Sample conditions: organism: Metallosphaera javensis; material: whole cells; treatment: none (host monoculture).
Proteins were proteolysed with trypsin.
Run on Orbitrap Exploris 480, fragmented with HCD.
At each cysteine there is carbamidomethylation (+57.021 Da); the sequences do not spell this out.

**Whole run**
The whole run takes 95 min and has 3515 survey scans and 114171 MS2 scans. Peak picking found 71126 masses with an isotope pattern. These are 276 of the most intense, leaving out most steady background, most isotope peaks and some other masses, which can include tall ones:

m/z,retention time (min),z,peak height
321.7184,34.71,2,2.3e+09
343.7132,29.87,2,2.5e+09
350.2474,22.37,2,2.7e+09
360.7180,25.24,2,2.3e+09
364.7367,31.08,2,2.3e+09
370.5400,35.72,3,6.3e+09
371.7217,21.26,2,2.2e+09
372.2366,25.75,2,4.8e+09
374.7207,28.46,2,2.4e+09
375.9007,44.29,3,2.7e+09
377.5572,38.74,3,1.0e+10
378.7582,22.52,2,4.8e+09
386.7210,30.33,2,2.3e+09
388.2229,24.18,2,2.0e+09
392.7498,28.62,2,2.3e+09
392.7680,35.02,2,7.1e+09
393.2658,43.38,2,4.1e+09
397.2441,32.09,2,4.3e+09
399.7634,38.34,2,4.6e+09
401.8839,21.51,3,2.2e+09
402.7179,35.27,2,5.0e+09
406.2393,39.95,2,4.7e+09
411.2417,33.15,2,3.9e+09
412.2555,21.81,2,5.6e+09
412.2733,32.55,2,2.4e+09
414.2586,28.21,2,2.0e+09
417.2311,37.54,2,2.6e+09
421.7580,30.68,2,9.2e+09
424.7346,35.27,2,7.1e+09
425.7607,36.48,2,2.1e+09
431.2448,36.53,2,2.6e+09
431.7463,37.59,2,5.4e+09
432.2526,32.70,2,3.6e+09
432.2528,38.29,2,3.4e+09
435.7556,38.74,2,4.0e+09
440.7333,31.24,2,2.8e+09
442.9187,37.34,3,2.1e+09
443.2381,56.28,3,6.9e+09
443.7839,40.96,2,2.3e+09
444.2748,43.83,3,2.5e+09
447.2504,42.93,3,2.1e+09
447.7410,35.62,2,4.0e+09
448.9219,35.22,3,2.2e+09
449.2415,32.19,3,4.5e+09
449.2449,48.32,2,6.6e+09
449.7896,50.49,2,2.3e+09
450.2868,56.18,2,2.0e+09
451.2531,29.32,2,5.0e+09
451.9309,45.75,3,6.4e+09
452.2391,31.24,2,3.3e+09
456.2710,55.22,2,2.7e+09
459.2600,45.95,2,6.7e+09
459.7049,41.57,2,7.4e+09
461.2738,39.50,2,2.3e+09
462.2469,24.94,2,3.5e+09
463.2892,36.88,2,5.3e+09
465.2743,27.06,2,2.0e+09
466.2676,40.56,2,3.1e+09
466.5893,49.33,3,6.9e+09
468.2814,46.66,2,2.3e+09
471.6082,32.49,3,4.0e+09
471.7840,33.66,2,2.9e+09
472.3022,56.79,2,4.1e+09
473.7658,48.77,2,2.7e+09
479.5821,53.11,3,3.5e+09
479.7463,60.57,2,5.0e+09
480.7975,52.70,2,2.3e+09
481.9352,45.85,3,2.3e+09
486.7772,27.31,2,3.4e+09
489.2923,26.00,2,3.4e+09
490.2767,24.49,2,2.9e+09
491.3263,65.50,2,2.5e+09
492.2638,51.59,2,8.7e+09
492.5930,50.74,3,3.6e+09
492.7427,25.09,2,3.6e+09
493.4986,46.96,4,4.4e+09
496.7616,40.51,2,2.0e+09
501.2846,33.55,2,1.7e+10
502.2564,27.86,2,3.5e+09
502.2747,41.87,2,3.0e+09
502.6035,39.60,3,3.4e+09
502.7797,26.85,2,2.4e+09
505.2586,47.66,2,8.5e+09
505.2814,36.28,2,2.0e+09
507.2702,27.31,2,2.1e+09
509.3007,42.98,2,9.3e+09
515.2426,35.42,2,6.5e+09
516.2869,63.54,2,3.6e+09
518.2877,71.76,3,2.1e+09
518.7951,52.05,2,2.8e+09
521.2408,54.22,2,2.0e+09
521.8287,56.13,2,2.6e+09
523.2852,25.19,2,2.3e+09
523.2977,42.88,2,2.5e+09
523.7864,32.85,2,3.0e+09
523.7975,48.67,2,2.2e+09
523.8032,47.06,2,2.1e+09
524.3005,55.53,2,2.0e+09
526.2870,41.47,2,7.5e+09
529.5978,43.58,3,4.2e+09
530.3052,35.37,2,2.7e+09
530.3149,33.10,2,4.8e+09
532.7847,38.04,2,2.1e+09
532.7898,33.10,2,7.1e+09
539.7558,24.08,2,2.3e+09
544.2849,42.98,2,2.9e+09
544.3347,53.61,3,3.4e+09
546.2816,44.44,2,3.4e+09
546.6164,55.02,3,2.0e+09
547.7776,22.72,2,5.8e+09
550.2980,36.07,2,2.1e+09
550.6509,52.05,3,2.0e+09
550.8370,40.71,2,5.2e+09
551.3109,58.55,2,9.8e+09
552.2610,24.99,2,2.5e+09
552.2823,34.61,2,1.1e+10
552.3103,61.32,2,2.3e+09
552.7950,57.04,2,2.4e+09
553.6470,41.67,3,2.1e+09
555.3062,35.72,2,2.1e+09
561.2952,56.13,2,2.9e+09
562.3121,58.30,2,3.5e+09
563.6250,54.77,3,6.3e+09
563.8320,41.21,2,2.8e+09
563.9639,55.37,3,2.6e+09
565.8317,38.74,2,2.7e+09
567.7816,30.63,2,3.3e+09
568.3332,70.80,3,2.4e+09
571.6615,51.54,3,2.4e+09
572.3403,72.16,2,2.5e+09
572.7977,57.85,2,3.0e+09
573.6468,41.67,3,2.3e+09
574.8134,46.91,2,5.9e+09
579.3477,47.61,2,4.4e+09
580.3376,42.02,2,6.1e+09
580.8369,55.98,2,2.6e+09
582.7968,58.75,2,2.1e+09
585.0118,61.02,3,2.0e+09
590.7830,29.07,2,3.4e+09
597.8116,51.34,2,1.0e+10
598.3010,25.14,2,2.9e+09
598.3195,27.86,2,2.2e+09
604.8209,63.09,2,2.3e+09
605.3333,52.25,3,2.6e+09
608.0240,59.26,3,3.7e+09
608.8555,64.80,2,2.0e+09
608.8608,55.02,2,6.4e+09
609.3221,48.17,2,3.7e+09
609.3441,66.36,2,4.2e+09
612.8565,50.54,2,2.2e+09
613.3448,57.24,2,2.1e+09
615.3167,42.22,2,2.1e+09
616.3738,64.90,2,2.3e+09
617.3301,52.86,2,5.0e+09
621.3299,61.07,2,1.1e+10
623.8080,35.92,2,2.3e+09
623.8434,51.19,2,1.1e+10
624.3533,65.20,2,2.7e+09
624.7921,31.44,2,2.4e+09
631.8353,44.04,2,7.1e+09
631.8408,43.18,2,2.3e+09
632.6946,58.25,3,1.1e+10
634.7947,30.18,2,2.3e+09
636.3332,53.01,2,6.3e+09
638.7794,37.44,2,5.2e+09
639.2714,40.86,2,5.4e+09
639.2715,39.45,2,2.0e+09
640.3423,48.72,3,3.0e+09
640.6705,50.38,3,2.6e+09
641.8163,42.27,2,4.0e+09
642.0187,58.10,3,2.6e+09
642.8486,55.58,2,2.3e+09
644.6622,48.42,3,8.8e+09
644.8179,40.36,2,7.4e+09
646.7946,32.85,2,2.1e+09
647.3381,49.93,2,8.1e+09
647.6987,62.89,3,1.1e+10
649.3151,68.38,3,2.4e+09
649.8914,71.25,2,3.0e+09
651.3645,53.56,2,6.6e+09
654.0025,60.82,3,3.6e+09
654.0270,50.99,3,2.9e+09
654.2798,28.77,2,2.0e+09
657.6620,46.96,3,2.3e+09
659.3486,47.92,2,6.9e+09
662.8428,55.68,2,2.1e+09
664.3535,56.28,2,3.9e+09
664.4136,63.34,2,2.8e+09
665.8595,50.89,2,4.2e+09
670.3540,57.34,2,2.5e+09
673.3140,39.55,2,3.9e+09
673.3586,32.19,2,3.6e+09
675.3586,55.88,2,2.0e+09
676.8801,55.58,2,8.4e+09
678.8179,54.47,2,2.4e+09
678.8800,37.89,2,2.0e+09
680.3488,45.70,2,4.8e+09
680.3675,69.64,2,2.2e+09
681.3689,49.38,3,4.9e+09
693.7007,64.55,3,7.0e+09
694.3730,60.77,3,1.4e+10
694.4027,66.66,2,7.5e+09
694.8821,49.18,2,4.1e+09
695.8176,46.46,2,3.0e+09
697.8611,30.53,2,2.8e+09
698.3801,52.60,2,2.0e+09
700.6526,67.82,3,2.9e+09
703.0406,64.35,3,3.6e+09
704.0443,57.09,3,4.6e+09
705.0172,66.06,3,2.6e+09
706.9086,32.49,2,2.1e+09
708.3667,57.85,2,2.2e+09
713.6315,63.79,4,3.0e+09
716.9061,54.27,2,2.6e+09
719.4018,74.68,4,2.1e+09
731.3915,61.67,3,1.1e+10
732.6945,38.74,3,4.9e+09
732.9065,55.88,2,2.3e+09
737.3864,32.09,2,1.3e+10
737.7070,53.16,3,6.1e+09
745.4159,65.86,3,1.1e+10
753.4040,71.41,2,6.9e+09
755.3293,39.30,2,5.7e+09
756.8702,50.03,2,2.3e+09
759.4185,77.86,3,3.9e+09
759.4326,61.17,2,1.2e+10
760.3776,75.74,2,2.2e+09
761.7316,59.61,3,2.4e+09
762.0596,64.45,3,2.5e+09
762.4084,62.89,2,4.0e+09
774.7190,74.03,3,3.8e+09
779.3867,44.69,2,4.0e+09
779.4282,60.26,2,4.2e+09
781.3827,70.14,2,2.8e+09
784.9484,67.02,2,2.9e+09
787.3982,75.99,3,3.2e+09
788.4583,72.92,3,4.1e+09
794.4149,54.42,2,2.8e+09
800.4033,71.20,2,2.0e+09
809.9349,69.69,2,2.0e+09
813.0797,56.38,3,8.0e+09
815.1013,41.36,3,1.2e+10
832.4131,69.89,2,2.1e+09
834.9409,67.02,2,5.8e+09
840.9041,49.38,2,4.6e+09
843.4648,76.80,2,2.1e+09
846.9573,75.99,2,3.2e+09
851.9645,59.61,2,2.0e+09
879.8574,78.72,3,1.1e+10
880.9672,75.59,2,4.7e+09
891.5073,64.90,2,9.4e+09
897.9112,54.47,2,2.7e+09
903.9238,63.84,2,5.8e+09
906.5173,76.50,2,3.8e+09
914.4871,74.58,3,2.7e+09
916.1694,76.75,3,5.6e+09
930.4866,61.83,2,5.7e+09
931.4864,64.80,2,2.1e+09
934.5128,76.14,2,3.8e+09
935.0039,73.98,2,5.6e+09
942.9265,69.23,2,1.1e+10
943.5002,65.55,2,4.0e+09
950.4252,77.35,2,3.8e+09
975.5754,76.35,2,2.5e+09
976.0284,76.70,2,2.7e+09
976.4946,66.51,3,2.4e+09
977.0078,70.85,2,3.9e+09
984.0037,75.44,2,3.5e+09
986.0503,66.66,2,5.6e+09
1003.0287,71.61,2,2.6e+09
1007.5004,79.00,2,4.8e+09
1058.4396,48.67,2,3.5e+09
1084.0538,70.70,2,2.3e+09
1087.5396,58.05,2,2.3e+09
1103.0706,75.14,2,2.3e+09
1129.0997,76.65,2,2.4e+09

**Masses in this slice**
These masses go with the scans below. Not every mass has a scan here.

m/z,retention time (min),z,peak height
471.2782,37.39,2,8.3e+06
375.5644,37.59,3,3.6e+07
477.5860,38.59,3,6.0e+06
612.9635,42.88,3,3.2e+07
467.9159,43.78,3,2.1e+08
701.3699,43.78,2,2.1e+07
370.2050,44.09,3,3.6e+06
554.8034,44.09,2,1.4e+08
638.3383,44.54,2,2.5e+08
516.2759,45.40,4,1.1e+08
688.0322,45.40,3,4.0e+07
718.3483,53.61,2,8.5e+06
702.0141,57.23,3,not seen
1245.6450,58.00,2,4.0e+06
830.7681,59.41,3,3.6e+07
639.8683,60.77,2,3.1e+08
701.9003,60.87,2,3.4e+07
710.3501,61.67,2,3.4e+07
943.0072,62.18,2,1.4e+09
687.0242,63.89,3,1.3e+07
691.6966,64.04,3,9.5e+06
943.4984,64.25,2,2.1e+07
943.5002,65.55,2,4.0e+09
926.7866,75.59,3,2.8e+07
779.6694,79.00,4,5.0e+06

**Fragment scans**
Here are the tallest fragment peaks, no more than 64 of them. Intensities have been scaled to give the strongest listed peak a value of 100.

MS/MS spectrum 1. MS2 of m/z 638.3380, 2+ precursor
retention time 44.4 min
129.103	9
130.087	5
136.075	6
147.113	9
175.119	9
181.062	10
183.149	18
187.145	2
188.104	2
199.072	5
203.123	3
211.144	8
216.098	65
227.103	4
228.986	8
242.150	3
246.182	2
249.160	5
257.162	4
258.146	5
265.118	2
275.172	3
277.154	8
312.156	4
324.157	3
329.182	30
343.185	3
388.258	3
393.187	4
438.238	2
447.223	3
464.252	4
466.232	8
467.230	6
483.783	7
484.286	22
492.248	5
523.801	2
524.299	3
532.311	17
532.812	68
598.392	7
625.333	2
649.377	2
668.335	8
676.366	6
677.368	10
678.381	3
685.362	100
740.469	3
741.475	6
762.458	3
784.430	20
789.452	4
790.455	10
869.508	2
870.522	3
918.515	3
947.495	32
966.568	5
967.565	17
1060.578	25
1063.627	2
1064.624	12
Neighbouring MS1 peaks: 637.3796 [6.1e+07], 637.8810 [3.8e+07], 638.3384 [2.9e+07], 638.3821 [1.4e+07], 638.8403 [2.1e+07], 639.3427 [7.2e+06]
Marked peaks:
175.12 → y1 +R
685.36 → y6
343.19 → y6++
784.43 → y7 +V
947.50 → y8 +Y
1060.58 → y9 +L
216.10 → b2 +SQ
329.18 → b3 +L
492.25 → b4 +Y
668.34 → y6-NH3
199.07 → b2-NH3
312.16 → b3-NH3
188.10 → a2
464.25 → a4
242.15 → int. QL
249.16 → int. LY-CO
277.15 → int. LY
136.08 → immonium Y
Possible sequences: {"SQLYVPGINER": "very high, 99%"}

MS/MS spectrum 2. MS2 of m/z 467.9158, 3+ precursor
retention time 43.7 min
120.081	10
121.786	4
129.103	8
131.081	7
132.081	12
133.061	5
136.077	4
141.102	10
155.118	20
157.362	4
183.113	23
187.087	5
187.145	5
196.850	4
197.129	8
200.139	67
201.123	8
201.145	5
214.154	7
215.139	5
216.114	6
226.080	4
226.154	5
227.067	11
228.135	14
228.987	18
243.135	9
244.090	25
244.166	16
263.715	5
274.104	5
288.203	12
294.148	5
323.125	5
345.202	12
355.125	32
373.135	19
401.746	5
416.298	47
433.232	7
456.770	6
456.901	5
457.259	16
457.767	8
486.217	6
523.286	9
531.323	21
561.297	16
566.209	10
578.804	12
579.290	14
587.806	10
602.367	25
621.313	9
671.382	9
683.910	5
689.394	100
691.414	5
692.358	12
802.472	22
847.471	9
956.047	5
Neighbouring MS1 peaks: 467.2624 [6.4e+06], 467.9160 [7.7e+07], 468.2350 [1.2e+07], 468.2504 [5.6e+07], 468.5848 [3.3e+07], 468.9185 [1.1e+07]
Marked peaks:
416.30 → y3 +LRK
531.32 → y4 +D
602.37 → y5 +A
689.39 → y6 +S
345.20 → y6++
802.47 → y7 +I
401.75 → y7++
523.29 → y9++ +DQ
587.81 → y10++ +E
228.14 → b2 +NL
129.10 → y1-H2O
671.38 → y6-H2O
456.77 → y8-H2O++
457.26 → y8-NH3++
578.80 → y10-H2O++
579.29 → y10-NH3++
200.14 → a2
183.11 → int. IS-H2O
201.12 → int. IS
215.14 → int. LE-CO
243.14 → int. LE
274.10 → int. SAD
355.13 → int. EDQ-H2O
373.14 → int. EDQ
486.22 → int. LEDQ
201.15 → a2 isotope
Possible sequences: {"NLEDQISADLRK": "very high, 99%"}

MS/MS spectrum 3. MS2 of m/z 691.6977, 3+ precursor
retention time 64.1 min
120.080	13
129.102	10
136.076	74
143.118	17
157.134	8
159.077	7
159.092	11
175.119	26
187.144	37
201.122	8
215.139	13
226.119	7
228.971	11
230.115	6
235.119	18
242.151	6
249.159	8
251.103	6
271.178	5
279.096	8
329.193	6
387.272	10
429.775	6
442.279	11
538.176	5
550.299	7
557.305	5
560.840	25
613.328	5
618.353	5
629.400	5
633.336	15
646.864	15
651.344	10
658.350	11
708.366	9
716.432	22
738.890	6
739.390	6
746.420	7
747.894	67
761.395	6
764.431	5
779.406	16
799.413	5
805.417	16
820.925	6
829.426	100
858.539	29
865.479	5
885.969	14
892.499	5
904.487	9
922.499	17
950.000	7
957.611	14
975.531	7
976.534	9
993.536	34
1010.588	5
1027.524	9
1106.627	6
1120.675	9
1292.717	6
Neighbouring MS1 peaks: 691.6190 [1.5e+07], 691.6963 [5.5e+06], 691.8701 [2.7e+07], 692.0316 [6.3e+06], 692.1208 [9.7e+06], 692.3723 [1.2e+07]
Marked peaks:
175.12 → y1 +R
329.19 → y3 +PG
442.28 → y4 +L
557.31 → y5 +D
658.35 → y6 +T
805.42 → y7 +F
613.33 → b5
799.41 → b6 +W
1027.52 → b8 +ID
708.37 → b11++ +LQF
950.00 → b16++
120.08 → immonium F
159.09 → immonium W
Possible sequences: {"QNK(me)VEWIDLQFTDLPGR": "very low, 30%", "QNKVE(me)WIDLQFTDLPGR": "very low, 10%", "none of these": "low, 60%"}

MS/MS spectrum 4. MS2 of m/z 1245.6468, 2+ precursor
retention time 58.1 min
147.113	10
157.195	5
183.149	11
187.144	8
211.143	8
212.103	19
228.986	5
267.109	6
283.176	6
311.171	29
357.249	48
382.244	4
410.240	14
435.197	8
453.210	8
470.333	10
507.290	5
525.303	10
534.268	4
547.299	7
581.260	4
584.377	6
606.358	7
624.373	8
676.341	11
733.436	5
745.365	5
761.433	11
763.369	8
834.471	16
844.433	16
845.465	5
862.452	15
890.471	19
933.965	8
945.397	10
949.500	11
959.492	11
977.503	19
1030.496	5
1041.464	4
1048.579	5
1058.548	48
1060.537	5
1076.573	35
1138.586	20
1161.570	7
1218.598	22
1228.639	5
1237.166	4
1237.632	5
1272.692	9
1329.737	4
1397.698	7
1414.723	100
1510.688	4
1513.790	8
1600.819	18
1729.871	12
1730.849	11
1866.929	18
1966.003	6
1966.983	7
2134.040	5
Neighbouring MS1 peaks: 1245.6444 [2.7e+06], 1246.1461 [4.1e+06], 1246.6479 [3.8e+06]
Marked peaks: -
Possible sequences: not identified

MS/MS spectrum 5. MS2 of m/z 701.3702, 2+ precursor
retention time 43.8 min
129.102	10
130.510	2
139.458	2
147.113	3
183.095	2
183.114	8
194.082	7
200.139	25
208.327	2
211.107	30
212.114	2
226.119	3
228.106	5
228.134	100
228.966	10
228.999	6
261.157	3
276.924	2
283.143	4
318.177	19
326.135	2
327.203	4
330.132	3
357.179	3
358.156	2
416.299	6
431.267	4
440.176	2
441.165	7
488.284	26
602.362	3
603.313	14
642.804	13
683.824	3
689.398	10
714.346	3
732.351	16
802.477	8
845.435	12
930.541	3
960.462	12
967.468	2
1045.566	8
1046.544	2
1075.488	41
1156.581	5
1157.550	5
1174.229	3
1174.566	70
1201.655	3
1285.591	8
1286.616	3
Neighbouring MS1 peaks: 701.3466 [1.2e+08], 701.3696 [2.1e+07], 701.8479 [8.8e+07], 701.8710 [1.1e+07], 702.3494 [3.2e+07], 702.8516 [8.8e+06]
Same neutral mass as scan 2, in a different charge state and at about the same time. Recurring here: scan 2's b2, y3, y5, y6 and y7.
Marked peaks:
147.11 → y1 +K
416.30 → y3 +LR
602.36 → y5 +AD
689.40 → y6 +S
802.48 → y7 +I
930.54 → y8 +Q
1045.57 → y9 +D
228.13 → b2 +NL
357.18 → b3 +E
129.10 → y1-H2O
1156.58 → y10-H2O
211.11 → b2-NH3
200.14 → a2
Possible sequences: {"NLEDQISADLRK": "very high, 99%"}

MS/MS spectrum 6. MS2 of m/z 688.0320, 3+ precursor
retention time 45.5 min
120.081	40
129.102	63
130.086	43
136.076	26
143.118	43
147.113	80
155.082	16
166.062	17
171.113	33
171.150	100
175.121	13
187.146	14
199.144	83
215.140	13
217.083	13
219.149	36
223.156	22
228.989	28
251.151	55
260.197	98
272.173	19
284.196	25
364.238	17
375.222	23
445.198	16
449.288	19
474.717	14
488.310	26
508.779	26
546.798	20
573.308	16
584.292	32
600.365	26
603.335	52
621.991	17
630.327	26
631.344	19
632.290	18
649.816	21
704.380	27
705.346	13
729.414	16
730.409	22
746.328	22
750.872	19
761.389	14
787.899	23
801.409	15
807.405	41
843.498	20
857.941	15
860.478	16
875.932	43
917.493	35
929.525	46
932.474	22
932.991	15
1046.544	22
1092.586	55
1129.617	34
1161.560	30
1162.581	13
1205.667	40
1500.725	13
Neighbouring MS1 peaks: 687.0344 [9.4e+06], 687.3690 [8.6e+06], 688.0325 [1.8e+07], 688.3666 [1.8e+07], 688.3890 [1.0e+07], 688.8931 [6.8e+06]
Marked peaks:
147.11 → y1 +K
260.20 → y2 +L
375.22 → y3 +D
488.31 → y4 +L
603.34 → y5 +D
704.38 → y6 +T
860.48 → y8 +GV
917.49 → y9 +G
1046.54 → y10 +E
1161.56 → y11 +D
649.82 → y12++ +H
1500.73 → y14 +TT
750.87 → y14++
807.41 → y15++ +L
875.93 → y16++ +H
584.29 → y16+++
449.29 → b4
508.78 → b9++
573.31 → b10++ +E
630.33 → b12++ +GG
787.90 → b15++ +VTD
129.10 → y1-H2O
130.09 → y1-NH3
Possible sequences: {"VIVHLTTHDEGGVTDLDLK": "high, 95%"}

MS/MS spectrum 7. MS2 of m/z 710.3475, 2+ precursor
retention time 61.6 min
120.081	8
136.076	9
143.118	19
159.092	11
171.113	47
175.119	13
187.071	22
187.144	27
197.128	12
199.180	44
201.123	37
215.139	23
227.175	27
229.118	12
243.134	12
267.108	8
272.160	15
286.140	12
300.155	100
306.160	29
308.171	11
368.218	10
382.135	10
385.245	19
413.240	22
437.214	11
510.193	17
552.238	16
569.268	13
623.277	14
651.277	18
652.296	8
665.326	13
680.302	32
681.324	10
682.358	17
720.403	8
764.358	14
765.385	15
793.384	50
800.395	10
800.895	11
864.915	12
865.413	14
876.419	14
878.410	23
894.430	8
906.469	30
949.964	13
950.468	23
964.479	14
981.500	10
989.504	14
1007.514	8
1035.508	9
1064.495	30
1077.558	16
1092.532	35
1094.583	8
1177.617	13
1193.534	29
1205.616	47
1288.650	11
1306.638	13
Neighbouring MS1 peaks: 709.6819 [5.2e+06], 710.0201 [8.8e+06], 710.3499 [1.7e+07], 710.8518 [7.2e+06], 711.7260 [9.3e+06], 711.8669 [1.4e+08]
Marked peaks:
175.12 → y1 +R
306.16 → y2 +M
651.28 → y5 +TED
764.36 → y6 +L
878.41 → y7 +N
1064.50 → y8 +W
1193.53 → y9 +E
227.18 → b2 +IL
981.50 → b8-H2O
199.18 → a2
159.09 → immonium W
Possible sequences: {"ILEWNLTEDMR": "very high, 99%"}

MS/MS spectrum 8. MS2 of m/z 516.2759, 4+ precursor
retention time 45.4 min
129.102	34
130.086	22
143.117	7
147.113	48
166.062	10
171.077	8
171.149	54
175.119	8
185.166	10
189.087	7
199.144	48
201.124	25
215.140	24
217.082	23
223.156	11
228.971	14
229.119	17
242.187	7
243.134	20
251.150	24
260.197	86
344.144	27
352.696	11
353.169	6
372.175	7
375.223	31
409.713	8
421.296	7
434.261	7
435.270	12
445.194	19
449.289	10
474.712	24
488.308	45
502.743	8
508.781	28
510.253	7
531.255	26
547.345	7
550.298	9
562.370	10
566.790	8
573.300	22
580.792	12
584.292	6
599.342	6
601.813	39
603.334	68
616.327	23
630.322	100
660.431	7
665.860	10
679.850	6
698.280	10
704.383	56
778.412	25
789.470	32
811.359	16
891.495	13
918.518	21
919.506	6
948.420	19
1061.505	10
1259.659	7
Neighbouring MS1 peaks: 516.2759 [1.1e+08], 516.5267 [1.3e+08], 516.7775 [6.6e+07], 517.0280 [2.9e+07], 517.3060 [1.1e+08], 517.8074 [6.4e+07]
The same neutral mass as scan 6, at another charge and at about the same time. Recurring here: that scan's b12++, y1, y2, y3, y4, y5, y6 and y16+++.
Marked peaks:
147.11 → y1 +K
260.20 → y2 +L
375.22 → y3 +D
488.31 → y4 +L
603.33 → y5 +D
704.38 → y6 +T
352.70 → y6++
584.29 → y16+++
449.29 → b4
562.37 → b5 +L
508.78 → b9++
573.30 → b10++ +E
601.81 → b11++ +G
630.32 → b12++ +G
679.85 → b13++ +V
129.10 → y1-H2O
130.09 → y1-NH3
242.19 → y2-H2O
185.17 → a2
421.30 → a4
189.09 → int. TD-CO
201.12 → int. VT
215.14 → int. LT
217.08 → int. TD
223.16 → int. HL-CO
229.12 → int. DL
251.15 → int. HL
344.14 → int. DLD
445.19 → int. TDLD
Possible sequences: {"VIVHLTTHDEGGVTDLDLK": "very high, 98%"}

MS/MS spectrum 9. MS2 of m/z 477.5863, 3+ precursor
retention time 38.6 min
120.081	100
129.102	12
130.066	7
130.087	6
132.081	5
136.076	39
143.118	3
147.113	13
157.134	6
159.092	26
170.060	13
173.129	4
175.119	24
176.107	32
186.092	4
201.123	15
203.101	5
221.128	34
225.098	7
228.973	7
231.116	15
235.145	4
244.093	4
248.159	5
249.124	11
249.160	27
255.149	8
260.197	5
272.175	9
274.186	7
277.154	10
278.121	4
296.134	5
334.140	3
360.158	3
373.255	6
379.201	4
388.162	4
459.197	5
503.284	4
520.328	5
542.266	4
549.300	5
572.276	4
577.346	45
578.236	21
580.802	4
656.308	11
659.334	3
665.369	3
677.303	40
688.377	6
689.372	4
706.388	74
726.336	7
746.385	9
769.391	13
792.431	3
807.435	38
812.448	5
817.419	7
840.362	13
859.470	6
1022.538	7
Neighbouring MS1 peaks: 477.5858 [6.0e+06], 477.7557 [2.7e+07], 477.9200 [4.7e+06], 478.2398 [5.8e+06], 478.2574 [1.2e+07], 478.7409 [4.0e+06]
Marked peaks:
147.11 → y1 +K
260.20 → y2 +I
503.28 → y4 +NE
746.39 → y6 +GW
859.47 → y7 +L
1022.54 → y8 +Y
659.33 → y11++ +ASH
129.10 → y1-H2O
130.09 → y1-NH3
157.13 → a2
136.08 → immonium Y
159.09 → immonium W
Possible sequences: {"LASHYLGWNEIK": "very high, 99%"}
Likely interfering peptide: FTEGFVVR, 2+, precursor 477.76. Ions: y1 175.12, b2 249.12, y2 274.19, y3 373.26, y4 520.33, y5 577.35, y6 706.39, y7 807.44

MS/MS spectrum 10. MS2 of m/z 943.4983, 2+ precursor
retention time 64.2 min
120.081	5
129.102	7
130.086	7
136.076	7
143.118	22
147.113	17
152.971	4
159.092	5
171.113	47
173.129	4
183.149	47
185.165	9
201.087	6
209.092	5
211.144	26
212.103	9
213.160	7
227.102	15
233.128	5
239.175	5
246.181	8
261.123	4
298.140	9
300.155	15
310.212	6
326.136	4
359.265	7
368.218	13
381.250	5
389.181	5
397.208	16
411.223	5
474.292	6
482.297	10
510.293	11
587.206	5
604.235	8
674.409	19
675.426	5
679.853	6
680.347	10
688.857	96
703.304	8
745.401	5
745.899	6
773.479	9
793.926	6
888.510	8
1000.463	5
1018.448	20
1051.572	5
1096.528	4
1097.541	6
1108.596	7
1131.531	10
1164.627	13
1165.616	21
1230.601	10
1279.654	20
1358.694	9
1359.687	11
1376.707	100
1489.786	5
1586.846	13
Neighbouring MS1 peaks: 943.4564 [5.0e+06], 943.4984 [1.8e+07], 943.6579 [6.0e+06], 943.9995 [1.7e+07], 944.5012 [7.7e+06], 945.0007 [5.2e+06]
Marked peaks:
147.11 → y1 +K
246.18 → y2 +V
359.27 → y3 +L
474.29 → y4 +D
674.41 → y6 +SL
773.48 → y7 +V
888.51 → y8 +N(deam)
1051.57 → y9 +Y
1108.60 → y10 +G
1165.62 → y11 +G
1279.65 → y12 +N
1376.71 → y13 +P
688.86 → y13++
1489.79 → y14 +L
745.40 → y14++
1586.85 → y15 +P
793.93 → y15++
171.11 → b2 +VA
300.16 → b3 +E
397.21 → b4 +P
510.29 → b5 +L
129.10 → y1-H2O
130.09 → y1-NH3
1358.69 → y13-H2O
1359.69 → y13-NH3
679.85 → y13-H2O++
680.35 → y13-NH3++
143.12 → a2
482.30 → a5
183.15 → int. PL-CO
185.17 → int. LV-CO
201.09 → int. AE
209.09 → int. EP-H2O
211.14 → int. PL
212.10 → int. PN
213.16 → int. LV
227.10 → int. EP
298.14 → int. AEP
411.22 → int. AEPL
604.24 → int. PNGGYN(deam)
136.08 → immonium Y
745.90 → y14++ isotope
Possible sequences: {"VAEPLPNGGYN(deam)VSLDLVK": "high, 95%"}

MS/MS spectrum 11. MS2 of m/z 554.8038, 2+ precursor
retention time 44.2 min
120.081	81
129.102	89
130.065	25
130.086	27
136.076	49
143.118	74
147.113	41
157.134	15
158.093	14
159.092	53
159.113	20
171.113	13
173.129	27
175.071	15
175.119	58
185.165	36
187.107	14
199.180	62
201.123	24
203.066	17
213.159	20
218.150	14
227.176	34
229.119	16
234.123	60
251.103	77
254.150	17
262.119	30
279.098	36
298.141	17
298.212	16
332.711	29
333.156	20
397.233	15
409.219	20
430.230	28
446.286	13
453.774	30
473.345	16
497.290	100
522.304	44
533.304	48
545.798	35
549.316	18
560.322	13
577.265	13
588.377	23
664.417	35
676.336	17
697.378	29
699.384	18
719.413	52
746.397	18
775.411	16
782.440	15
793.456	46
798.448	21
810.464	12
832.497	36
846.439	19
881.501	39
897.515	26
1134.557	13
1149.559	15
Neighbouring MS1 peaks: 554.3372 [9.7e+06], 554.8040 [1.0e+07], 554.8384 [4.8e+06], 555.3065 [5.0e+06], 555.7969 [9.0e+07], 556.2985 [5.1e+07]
Marked peaks:
175.12 → y1 +R
409.22 → y3 +FS
522.30 → y4 +L
664.42 → y5 +K(me)
332.71 → y5++
793.46 → y6 +E
397.23 → y6++
453.77 → y7++ +L
497.29 → y8++ +S
203.07 → b2 +DS
158.09 → y1-NH3
298.14 → b3-H2O
175.07 → a2
545.80 → prec-H2O++
120.08 → immonium F
Possible sequences: {"DSLEK(me)LFSR": "high, 90%"}

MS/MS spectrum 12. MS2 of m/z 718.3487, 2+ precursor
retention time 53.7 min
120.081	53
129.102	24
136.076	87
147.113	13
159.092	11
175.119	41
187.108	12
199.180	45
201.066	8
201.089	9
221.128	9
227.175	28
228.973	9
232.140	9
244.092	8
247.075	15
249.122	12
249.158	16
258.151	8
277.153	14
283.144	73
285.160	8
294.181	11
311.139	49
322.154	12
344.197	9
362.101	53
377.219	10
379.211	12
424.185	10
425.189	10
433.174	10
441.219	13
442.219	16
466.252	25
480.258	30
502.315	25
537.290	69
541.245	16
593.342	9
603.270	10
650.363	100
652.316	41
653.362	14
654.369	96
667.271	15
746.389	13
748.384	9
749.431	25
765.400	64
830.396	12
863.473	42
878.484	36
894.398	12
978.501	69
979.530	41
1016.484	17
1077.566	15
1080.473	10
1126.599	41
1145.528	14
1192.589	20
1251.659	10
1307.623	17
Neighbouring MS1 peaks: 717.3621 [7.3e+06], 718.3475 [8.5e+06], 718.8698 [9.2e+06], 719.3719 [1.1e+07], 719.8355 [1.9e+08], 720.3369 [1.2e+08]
Against scan 7, the neutral mass is about 16.00 Da heavier. The peaks in common include scan 7's b2 and y1. Shifted by that mass: scan 7's y2 to 322.15, y5 to 667.27, y7 to 894.40.
Marked peaks:
175.12 → y1 +R
322.15 → y2 +M(ox)
667.27 → y5 +TED
894.40 → y7 +NL
1080.47 → y8 +W
227.18 → b2 +IL
603.27 → y5-CH4SO
830.40 → y7-CH4SO
1016.48 → y8-CH4SO
1145.53 → y9-CH4SO
199.18 → a2
159.09 → immonium W
Possible sequences: {"ILEWNLTEDM(ox)R": "high, 90%"}
Likely interfering peptide: YFFTIIDAPGHR, 2+, precursor 718.87. Ions: b2 311.14, y4 466.25, y5 537.29, y6 652.32, y7 765.40, y8 878.48, y9 979.53, y10 1126.60

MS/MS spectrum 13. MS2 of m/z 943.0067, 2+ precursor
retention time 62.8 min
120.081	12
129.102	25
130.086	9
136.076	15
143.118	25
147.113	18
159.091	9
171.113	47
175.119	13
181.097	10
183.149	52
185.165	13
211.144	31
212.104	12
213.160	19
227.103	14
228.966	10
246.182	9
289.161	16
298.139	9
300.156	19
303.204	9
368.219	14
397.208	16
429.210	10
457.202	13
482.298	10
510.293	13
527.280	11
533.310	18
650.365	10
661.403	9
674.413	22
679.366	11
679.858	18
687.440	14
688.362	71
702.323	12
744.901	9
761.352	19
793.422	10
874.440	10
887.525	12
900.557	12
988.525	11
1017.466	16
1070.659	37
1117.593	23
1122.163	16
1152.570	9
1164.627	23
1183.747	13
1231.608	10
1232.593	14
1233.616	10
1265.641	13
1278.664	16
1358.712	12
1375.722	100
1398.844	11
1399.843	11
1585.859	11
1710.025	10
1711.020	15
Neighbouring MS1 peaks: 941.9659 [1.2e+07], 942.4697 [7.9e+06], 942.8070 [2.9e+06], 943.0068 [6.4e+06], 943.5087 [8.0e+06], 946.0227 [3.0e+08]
Against scan 10, this peptide measures about 0.98 Da lighter. Recurring here: that scan's b2, b3, b4, b5, y1, y2 and y6. Moved by the same mass, divided by the ion's charge: scan 10's y8 to 887.53, y11 to 1164.63, y12 to 1278.66, y13 to 1375.72, y13++ to 688.36.
Marked peaks:
147.11 → y1 +K
246.18 → y2 +V
674.41 → y6
887.53 → y8 +NV
1164.63 → y11 +GGY
1278.66 → y12 +N
1375.72 → y13 +P
688.36 → y13++
744.90 → y14++ +L
1585.86 → y15 +P
793.42 → y15++
171.11 → b2 +VA
300.16 → b3 +E
397.21 → b4 +P
510.29 → b5 +L
129.10 → y1-H2O
130.09 → y1-NH3
1358.71 → y13-NH3
679.37 → y13-H2O++
679.86 → y13-NH3++
143.12 → a2
482.30 → a5
183.15 → int. PL-CO
185.17 → int. LV-CO
211.14 → int. PL
212.10 → int. PN
213.16 → int. LV
227.10 → int. EP
298.14 → int. AEP
136.08 → immonium Y
Possible sequences: {"VAEPLPNGGYNVSLDLVK": "very high, 99%"}

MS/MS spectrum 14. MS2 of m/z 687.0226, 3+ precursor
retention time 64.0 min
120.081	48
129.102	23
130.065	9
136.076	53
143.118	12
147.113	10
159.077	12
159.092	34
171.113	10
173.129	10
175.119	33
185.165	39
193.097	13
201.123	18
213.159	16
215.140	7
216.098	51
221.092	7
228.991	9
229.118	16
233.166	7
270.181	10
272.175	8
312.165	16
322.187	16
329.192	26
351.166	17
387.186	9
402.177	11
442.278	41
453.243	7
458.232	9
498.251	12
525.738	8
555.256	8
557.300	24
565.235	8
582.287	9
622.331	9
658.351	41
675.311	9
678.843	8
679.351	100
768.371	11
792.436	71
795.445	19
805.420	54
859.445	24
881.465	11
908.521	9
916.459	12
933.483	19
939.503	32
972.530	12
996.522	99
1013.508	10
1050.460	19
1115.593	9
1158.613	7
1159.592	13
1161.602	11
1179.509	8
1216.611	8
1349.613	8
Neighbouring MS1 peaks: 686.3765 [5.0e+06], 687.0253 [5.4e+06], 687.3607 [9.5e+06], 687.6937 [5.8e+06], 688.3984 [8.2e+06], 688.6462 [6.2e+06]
Marked peaks:
175.12 → y1 +R
329.19 → y3 +PG
442.28 → y4 +L
557.30 → y5 +D
658.35 → y6 +T
805.42 → y7 +F
933.48 → y8 +Q
1161.60 → y10 +DL
1013.51 → b8
312.17 → y3-NH3
916.46 → y8-NH3
458.23 → y8-H2O++
453.24 → b4-NH3
582.29 → b5-NH3
768.37 → b6-NH3
881.47 → b7-NH3
498.25 → b8-H2O++
120.08 → immonium F
159.09 → immonium W
Possible sequences: {"QNKVEWIDLQFTDLPGR": "very high, 99%"}
Likely interfering peptide: LVGIDTLGIEPYDHTDFR, 3+, precursor 687.68. Ions: b2 213.16, b3 270.18, y2 322.19, y8 1050.46, y9 1179.51, y11 1349.61

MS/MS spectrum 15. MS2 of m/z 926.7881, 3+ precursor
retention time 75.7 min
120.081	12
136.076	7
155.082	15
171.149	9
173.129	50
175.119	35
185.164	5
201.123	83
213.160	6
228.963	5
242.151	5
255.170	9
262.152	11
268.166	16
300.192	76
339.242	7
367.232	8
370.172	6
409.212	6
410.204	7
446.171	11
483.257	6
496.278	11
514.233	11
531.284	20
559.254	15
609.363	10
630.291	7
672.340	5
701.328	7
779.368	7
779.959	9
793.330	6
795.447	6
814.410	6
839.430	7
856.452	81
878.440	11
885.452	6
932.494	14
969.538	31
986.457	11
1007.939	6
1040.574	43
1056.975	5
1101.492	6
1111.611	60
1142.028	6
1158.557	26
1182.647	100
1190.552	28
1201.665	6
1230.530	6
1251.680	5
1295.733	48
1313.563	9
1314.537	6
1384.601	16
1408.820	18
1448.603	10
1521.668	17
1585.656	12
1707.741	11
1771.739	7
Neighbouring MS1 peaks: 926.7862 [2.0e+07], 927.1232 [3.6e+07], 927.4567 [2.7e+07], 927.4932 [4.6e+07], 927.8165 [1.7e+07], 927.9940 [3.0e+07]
Marked peaks:
175.12 → y1 +R
986.46 → y8
1101.49 → y9 +D
1230.53 → y10 +E
201.12 → b2 +SI
300.19 → b3 +V
173.13 → a2
268.17 → int. IPG
367.23 → int. VIPG
496.28 → int. PGLVE
609.36 → int. PGLVEL
136.08 → immonium Y
Possible sequences: {"SIVIPGLVELWHAMEDYTTMSLDR at M+2": "low, 60%", "none of these": "low, 40%"}

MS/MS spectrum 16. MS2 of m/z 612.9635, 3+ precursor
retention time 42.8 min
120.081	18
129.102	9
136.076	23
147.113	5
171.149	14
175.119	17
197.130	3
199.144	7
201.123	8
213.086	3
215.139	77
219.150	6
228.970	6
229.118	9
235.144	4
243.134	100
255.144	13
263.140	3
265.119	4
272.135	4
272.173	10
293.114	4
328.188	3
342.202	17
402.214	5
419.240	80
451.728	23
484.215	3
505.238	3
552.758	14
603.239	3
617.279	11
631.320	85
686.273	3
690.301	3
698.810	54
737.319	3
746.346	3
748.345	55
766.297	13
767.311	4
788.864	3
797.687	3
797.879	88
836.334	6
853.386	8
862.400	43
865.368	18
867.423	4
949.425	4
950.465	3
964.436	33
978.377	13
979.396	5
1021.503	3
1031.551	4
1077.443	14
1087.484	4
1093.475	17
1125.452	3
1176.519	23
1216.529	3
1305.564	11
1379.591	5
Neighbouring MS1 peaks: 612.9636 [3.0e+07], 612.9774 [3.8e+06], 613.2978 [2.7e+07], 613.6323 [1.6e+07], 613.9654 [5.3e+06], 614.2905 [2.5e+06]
Marked peaks:
175.12 → y1 +R
272.17 → y2 +P
419.24 → y3 +F
631.32 → y5 +PD
746.35 → y6 +D
451.73 → y7++ +R
552.76 → y9++ +SD
617.28 → y10++ +E
698.81 → y11++ +Y
748.35 → y12++ +V
797.88 → y13++ +V
862.40 → y14++ +E
243.13 → b2 +IE
342.20 → b3 +V
255.14 → y2-NH3
402.21 → y3-NH3
1087.48 → y9-NH3
1216.53 → y10-NH3
1379.59 → y11-NH3
690.30 → y11-NH3++
215.14 → a2
171.15 → int. VV-CO
199.14 → int. VV
201.12 → int. EV-CO
213.09 → int. DP
229.12 → int. EV
235.14 → int. VY-CO
263.14 → int. VY
265.12 → int. YE-CO
272.14 → int. DR
293.11 → int. YE
328.19 → int. EVV
484.22 → int. DRDP
120.08 → immonium F
136.08 → immonium Y
Possible sequences: {"IEVVYESDRDPDFPR": "very high, 99%"}

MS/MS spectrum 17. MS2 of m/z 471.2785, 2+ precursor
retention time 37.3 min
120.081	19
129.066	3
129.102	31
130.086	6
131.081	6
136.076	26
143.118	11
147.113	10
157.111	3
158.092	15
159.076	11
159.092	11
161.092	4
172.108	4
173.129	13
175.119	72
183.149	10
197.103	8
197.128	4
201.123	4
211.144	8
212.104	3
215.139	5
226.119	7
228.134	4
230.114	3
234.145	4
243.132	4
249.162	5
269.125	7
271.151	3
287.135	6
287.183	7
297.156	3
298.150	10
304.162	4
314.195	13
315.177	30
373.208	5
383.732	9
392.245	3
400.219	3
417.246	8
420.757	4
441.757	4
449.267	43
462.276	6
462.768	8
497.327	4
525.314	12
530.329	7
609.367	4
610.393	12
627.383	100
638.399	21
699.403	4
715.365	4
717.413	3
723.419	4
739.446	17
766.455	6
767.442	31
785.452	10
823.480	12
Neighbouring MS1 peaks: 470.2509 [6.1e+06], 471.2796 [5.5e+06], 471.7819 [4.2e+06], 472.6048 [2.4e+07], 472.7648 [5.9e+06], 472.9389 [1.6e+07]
Marked peaks:
175.12 → y1 +R
304.16 → y2 +E
417.25 → y3 +L
530.33 → y4 +L
627.38 → y5 +P
314.20 → y5++
392.25 → y6++ +R
420.76 → y7++ +G
159.08 → b2 +TG
315.18 → b3 +R
525.31 → b5 +PL
638.40 → b6 +L
767.44 → b7 +E
158.09 → y1-NH3
287.14 → y2-NH3
400.22 → y3-NH3
609.37 → y5-H2O
766.46 → y6-NH3
383.73 → y6-NH3++
823.48 → y7-NH3
298.15 → b3-NH3
131.08 → a2
287.18 → a3
739.45 → a7
462.28 → prec-H2O++
462.77 → prec-NH3++
183.15 → int. PL-CO
211.14 → int. PL
215.14 → int. LE-CO
243.13 → int. LE
Possible sequences: {"TGRPLLER": "very high, 99%"}

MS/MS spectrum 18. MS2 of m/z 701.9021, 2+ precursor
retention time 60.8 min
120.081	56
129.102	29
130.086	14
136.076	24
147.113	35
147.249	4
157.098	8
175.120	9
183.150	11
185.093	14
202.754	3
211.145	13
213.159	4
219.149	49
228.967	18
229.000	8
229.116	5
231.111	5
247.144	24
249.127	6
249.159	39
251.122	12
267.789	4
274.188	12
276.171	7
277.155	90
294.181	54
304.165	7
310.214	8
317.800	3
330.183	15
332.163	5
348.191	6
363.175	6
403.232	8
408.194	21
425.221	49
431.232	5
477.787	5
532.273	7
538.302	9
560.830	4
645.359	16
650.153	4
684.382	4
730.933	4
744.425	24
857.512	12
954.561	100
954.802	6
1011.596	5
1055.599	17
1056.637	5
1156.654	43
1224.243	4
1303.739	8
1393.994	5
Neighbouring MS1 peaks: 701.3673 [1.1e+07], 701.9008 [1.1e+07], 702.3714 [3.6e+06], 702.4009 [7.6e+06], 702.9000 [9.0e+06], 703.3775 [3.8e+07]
Marked peaks:
175.12 → y1 +R
274.19 → y2 +V
403.23 → y3 +E
532.27 → y4 +E
645.36 → y5 +I
744.43 → y6 +V
857.51 → y7 +L
954.56 → y8 +P
477.79 → y8++
1055.60 → y9 +T
1156.65 → y10 +T
1303.74 → y11 +F
247.14 → b2 +VF
348.19 → b3 +T
330.18 → b3-H2O
431.23 → b4-H2O
219.15 → a2
183.15 → int. PL-CO
211.15 → int. PL
213.16 → int. LV
310.21 → int. PLV
120.08 → immonium F
Possible sequences: {"VFTTPLVIEEVR": "very high, 99%"}

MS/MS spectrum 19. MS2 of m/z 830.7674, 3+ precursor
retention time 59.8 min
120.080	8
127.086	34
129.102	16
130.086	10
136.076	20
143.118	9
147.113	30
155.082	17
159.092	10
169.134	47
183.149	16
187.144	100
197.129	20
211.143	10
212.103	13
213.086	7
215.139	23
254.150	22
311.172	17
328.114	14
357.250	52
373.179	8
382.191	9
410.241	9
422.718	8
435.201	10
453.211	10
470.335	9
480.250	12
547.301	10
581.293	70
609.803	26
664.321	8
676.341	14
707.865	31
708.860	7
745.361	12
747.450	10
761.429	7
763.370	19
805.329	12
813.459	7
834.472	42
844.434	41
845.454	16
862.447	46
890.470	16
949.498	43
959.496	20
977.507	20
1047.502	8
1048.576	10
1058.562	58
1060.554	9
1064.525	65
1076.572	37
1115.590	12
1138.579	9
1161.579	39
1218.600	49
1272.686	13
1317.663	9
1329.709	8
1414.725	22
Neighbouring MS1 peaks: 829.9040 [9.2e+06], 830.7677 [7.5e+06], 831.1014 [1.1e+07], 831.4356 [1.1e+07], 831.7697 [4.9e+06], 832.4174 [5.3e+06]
Marked peaks: -
Possible sequences: no reliable match

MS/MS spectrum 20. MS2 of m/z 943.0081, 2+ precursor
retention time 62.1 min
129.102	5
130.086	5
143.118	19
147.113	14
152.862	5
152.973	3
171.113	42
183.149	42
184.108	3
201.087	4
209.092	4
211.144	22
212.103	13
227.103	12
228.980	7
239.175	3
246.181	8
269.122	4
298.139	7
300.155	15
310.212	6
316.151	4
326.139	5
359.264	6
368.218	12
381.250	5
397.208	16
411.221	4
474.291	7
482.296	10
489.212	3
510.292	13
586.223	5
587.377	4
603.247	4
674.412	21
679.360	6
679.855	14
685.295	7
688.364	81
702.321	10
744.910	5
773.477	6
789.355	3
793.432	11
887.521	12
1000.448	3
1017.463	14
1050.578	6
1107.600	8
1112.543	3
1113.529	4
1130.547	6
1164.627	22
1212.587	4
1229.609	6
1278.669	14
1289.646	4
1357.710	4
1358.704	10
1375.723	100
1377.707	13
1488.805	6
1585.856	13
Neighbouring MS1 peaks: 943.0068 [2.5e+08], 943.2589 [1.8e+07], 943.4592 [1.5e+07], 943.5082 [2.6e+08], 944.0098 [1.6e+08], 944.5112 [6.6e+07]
The same precursor as scan 13. Shared peaks include that scan's y8, y11, y12, y13, y13++, y14++, y15 and y15++.
Marked peaks:
147.11 → y1 +K
246.18 → y2 +V
359.26 → y3 +L
474.29 → y4 +D
587.38 → y5 +L
674.41 → y6 +S
773.48 → y7 +V
887.52 → y8 +N
1050.58 → y9 +Y
1107.60 → y10 +G
1164.63 → y11 +G
1278.67 → y12 +N
1375.72 → y13 +P
688.36 → y13++
1488.81 → y14 +L
744.91 → y14++
1585.86 → y15 +P
793.43 → y15++
171.11 → b2 +VA
300.16 → b3 +E
397.21 → b4 +P
510.29 → b5 +L
1112.54 → b11
129.10 → y1-H2O
130.09 → y1-NH3
1357.71 → y13-H2O
1358.70 → y13-NH3
679.36 → y13-H2O++
679.86 → y13-NH3++
143.12 → a2
482.30 → a5
183.15 → int. PL-CO
184.11 → int. PN-CO
201.09 → int. AE
209.09 → int. EP-H2O
211.14 → int. PL
212.10 → int. PN
227.10 → int. EP
298.14 → int. AEP
316.15 → int. SLD
411.22 → int. AEPL
489.21 → int. PNGGY
Possible sequences: {"VAEPLPNGGYNVSLDLVK": "very high, 99%"}

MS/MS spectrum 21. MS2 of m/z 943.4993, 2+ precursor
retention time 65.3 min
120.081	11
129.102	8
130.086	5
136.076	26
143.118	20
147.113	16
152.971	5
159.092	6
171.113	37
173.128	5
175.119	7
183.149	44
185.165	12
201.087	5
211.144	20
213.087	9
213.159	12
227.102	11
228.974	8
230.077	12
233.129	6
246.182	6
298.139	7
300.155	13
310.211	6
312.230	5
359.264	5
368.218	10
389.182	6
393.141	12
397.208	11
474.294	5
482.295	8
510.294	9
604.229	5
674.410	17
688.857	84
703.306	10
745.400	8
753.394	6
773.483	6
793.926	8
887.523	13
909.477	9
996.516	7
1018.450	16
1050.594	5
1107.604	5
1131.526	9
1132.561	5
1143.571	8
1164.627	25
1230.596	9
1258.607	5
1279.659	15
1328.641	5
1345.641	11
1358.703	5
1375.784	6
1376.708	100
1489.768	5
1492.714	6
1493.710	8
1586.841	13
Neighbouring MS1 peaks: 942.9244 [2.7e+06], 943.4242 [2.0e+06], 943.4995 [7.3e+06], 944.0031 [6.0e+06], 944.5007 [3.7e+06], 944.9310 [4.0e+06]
Same precursor as scan 10. A modification may sit on another residue here, which would move the fragments between the two sites. Shared peaks include scan 10's y6, y7, y12, y13, y13++, y14++, y15 and y15++.
Marked peaks:
147.11 → y1 +K
246.18 → y2 +V
359.26 → y3 +L
474.29 → y4 +D
674.41 → y6 +SL
773.48 → y7 +V
887.52 → y8 +N
1050.59 → y9 +Y
1107.60 → y10 +G
1164.63 → y11 +G
1279.66 → y12 +N(deam)
1376.71 → y13 +P
688.86 → y13++
745.40 → y14++ +L
1586.84 → y15 +P
793.93 → y15++
171.11 → b2 +VA
300.16 → b3 +E
397.21 → b4 +P
510.29 → b5 +L
129.10 → y1-H2O
130.09 → y1-NH3
1358.70 → y13-H2O
143.12 → a2
482.30 → a5
183.15 → int. PL-CO
185.17 → int. LV-CO
201.09 → int. AE
211.14 → int. PL
213.09 → int. PN(deam)
213.16 → int. LV
227.10 → int. EP
230.08 → int. N(deam)GG
298.14 → int. AEP
393.14 → int. N(deam)GGY
136.08 → immonium Y
Possible sequences: {"VAEPLPN(deam)GGYNVSLDLVK": "very high, 99%"}

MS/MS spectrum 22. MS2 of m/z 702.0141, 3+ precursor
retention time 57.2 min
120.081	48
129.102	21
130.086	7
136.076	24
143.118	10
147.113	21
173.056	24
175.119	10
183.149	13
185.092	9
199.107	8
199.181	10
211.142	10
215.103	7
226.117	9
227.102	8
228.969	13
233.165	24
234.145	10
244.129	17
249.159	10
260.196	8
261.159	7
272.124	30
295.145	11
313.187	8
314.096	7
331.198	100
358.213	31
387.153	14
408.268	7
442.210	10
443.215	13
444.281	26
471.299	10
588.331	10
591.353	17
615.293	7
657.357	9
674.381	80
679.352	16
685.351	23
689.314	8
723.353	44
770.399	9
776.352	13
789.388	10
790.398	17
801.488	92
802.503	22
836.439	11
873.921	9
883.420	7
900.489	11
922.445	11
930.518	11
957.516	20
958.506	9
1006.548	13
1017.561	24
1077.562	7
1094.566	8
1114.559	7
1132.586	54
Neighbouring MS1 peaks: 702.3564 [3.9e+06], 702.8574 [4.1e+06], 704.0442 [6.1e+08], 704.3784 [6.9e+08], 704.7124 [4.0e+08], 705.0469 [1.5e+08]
Marked peaks:
175.12 → y1 +R
900.49 → y9
957.52 → y10 +G
1094.57 → y11 +H
873.92 → y16++
922.45 → y17++ +P
615.29 → y17+++
261.16 → b2 +FL
358.21 → b3 +P
1077.56 → y11-NH3
233.17 → a2
120.08 → immonium F
Possible sequences: {"FLPEDFNFHGPANISSGVR": "moderate, 65%", "none of these": "very low, 35%"}

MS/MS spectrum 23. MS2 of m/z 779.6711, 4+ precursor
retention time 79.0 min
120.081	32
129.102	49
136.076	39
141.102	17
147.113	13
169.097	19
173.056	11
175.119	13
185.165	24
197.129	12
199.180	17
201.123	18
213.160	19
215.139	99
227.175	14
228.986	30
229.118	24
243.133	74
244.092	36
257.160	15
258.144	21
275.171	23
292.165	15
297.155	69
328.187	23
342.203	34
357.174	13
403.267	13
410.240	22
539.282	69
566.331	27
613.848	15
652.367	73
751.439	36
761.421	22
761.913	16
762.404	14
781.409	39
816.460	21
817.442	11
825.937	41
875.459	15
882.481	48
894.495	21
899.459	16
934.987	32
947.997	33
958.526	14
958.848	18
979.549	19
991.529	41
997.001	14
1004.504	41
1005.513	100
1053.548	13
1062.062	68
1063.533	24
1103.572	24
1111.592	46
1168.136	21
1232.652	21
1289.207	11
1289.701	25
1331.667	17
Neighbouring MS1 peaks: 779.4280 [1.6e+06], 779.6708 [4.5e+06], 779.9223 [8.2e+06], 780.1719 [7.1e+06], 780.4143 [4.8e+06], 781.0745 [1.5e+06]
Marked peaks:
147.11 → y1 +K
275.17 → y2 +Q
403.27 → y3 +K
566.33 → y4 +Y
761.42 → y12++
825.94 → y13++ +E
882.48 → y14++ +L
948.00 → y15++ +M
1005.51 → y16++ +D
1062.06 → y17++ +L
1111.59 → y18++ +V
1168.14 → y19++ +I
1232.65 → y20++ +E
1289.21 → y21++ +L
958.53 → y24+++ +PAQ
243.13 → b2 +IE
539.28 → b5 +PAQ
652.37 → b6 +L
781.41 → b7 +E
894.50 → b8 +I
129.10 → y1-H2O
257.16 → y2-H2O
258.14 → y2-NH3
997.00 → y16-NH3++
1053.55 → y17-NH3++
215.14 → a2
141.10 → int. PA-CO
169.10 → int. PA
185.17 → int. IV-CO
201.12 → int. LD-CO
213.16 → int. IV
229.12 → int. LD
292.17 → int. YK
297.16 → int. PAQ
328.19 → int. VLD
342.20 → int. EIV
410.24 → int. PAQL
136.08 → immonium Y
1289.70 → y21++ isotope
Possible sequences: {"IEPAQLEIVLDMLEDELRDITIYKQK": "very high, 99%"}

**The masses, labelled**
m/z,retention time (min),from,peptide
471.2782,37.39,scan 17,TGRPLLER
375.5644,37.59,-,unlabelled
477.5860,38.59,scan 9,LASHYLGWNEIK
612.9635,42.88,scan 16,IEVVYESDRDPDFPR
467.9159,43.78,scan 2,NLEDQISADLRK
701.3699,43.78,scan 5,NLEDQISADLRK
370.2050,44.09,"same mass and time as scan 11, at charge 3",DSLEK(me)LFSR
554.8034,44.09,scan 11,DSLEK(me)LFSR
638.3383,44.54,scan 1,SQLYVPGINER
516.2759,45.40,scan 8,VIVHLTTHDEGGVTDLDLK
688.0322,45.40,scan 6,VIVHLTTHDEGGVTDLDLK
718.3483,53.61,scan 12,ILEWNLTEDM(ox)R
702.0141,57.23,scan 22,FLPEDFNFHGPANISSGVR (uncertain)
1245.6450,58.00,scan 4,unlabelled
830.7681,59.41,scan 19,unlabelled
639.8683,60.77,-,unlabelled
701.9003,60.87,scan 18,VFTTPLVIEEVR
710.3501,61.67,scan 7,ILEWNLTEDMR
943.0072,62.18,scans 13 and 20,VAEPLPNGGYNVSLDLVK
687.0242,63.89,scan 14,QNKVEWIDLQFTDLPGR
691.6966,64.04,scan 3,QNK(me)VEWIDLQFTDLPGR (only a guess)
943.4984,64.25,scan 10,VAEPLPNGGYN(deam)VSLDLVK
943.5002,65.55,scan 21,VAEPLPN(deam)GGYNVSLDLVK
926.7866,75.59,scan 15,SIVIPGLVELWHAMEDYTTMSLDR at M+2 (uncertain)
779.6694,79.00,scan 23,IEPAQLEIVLDMLEDELRDITIYKQK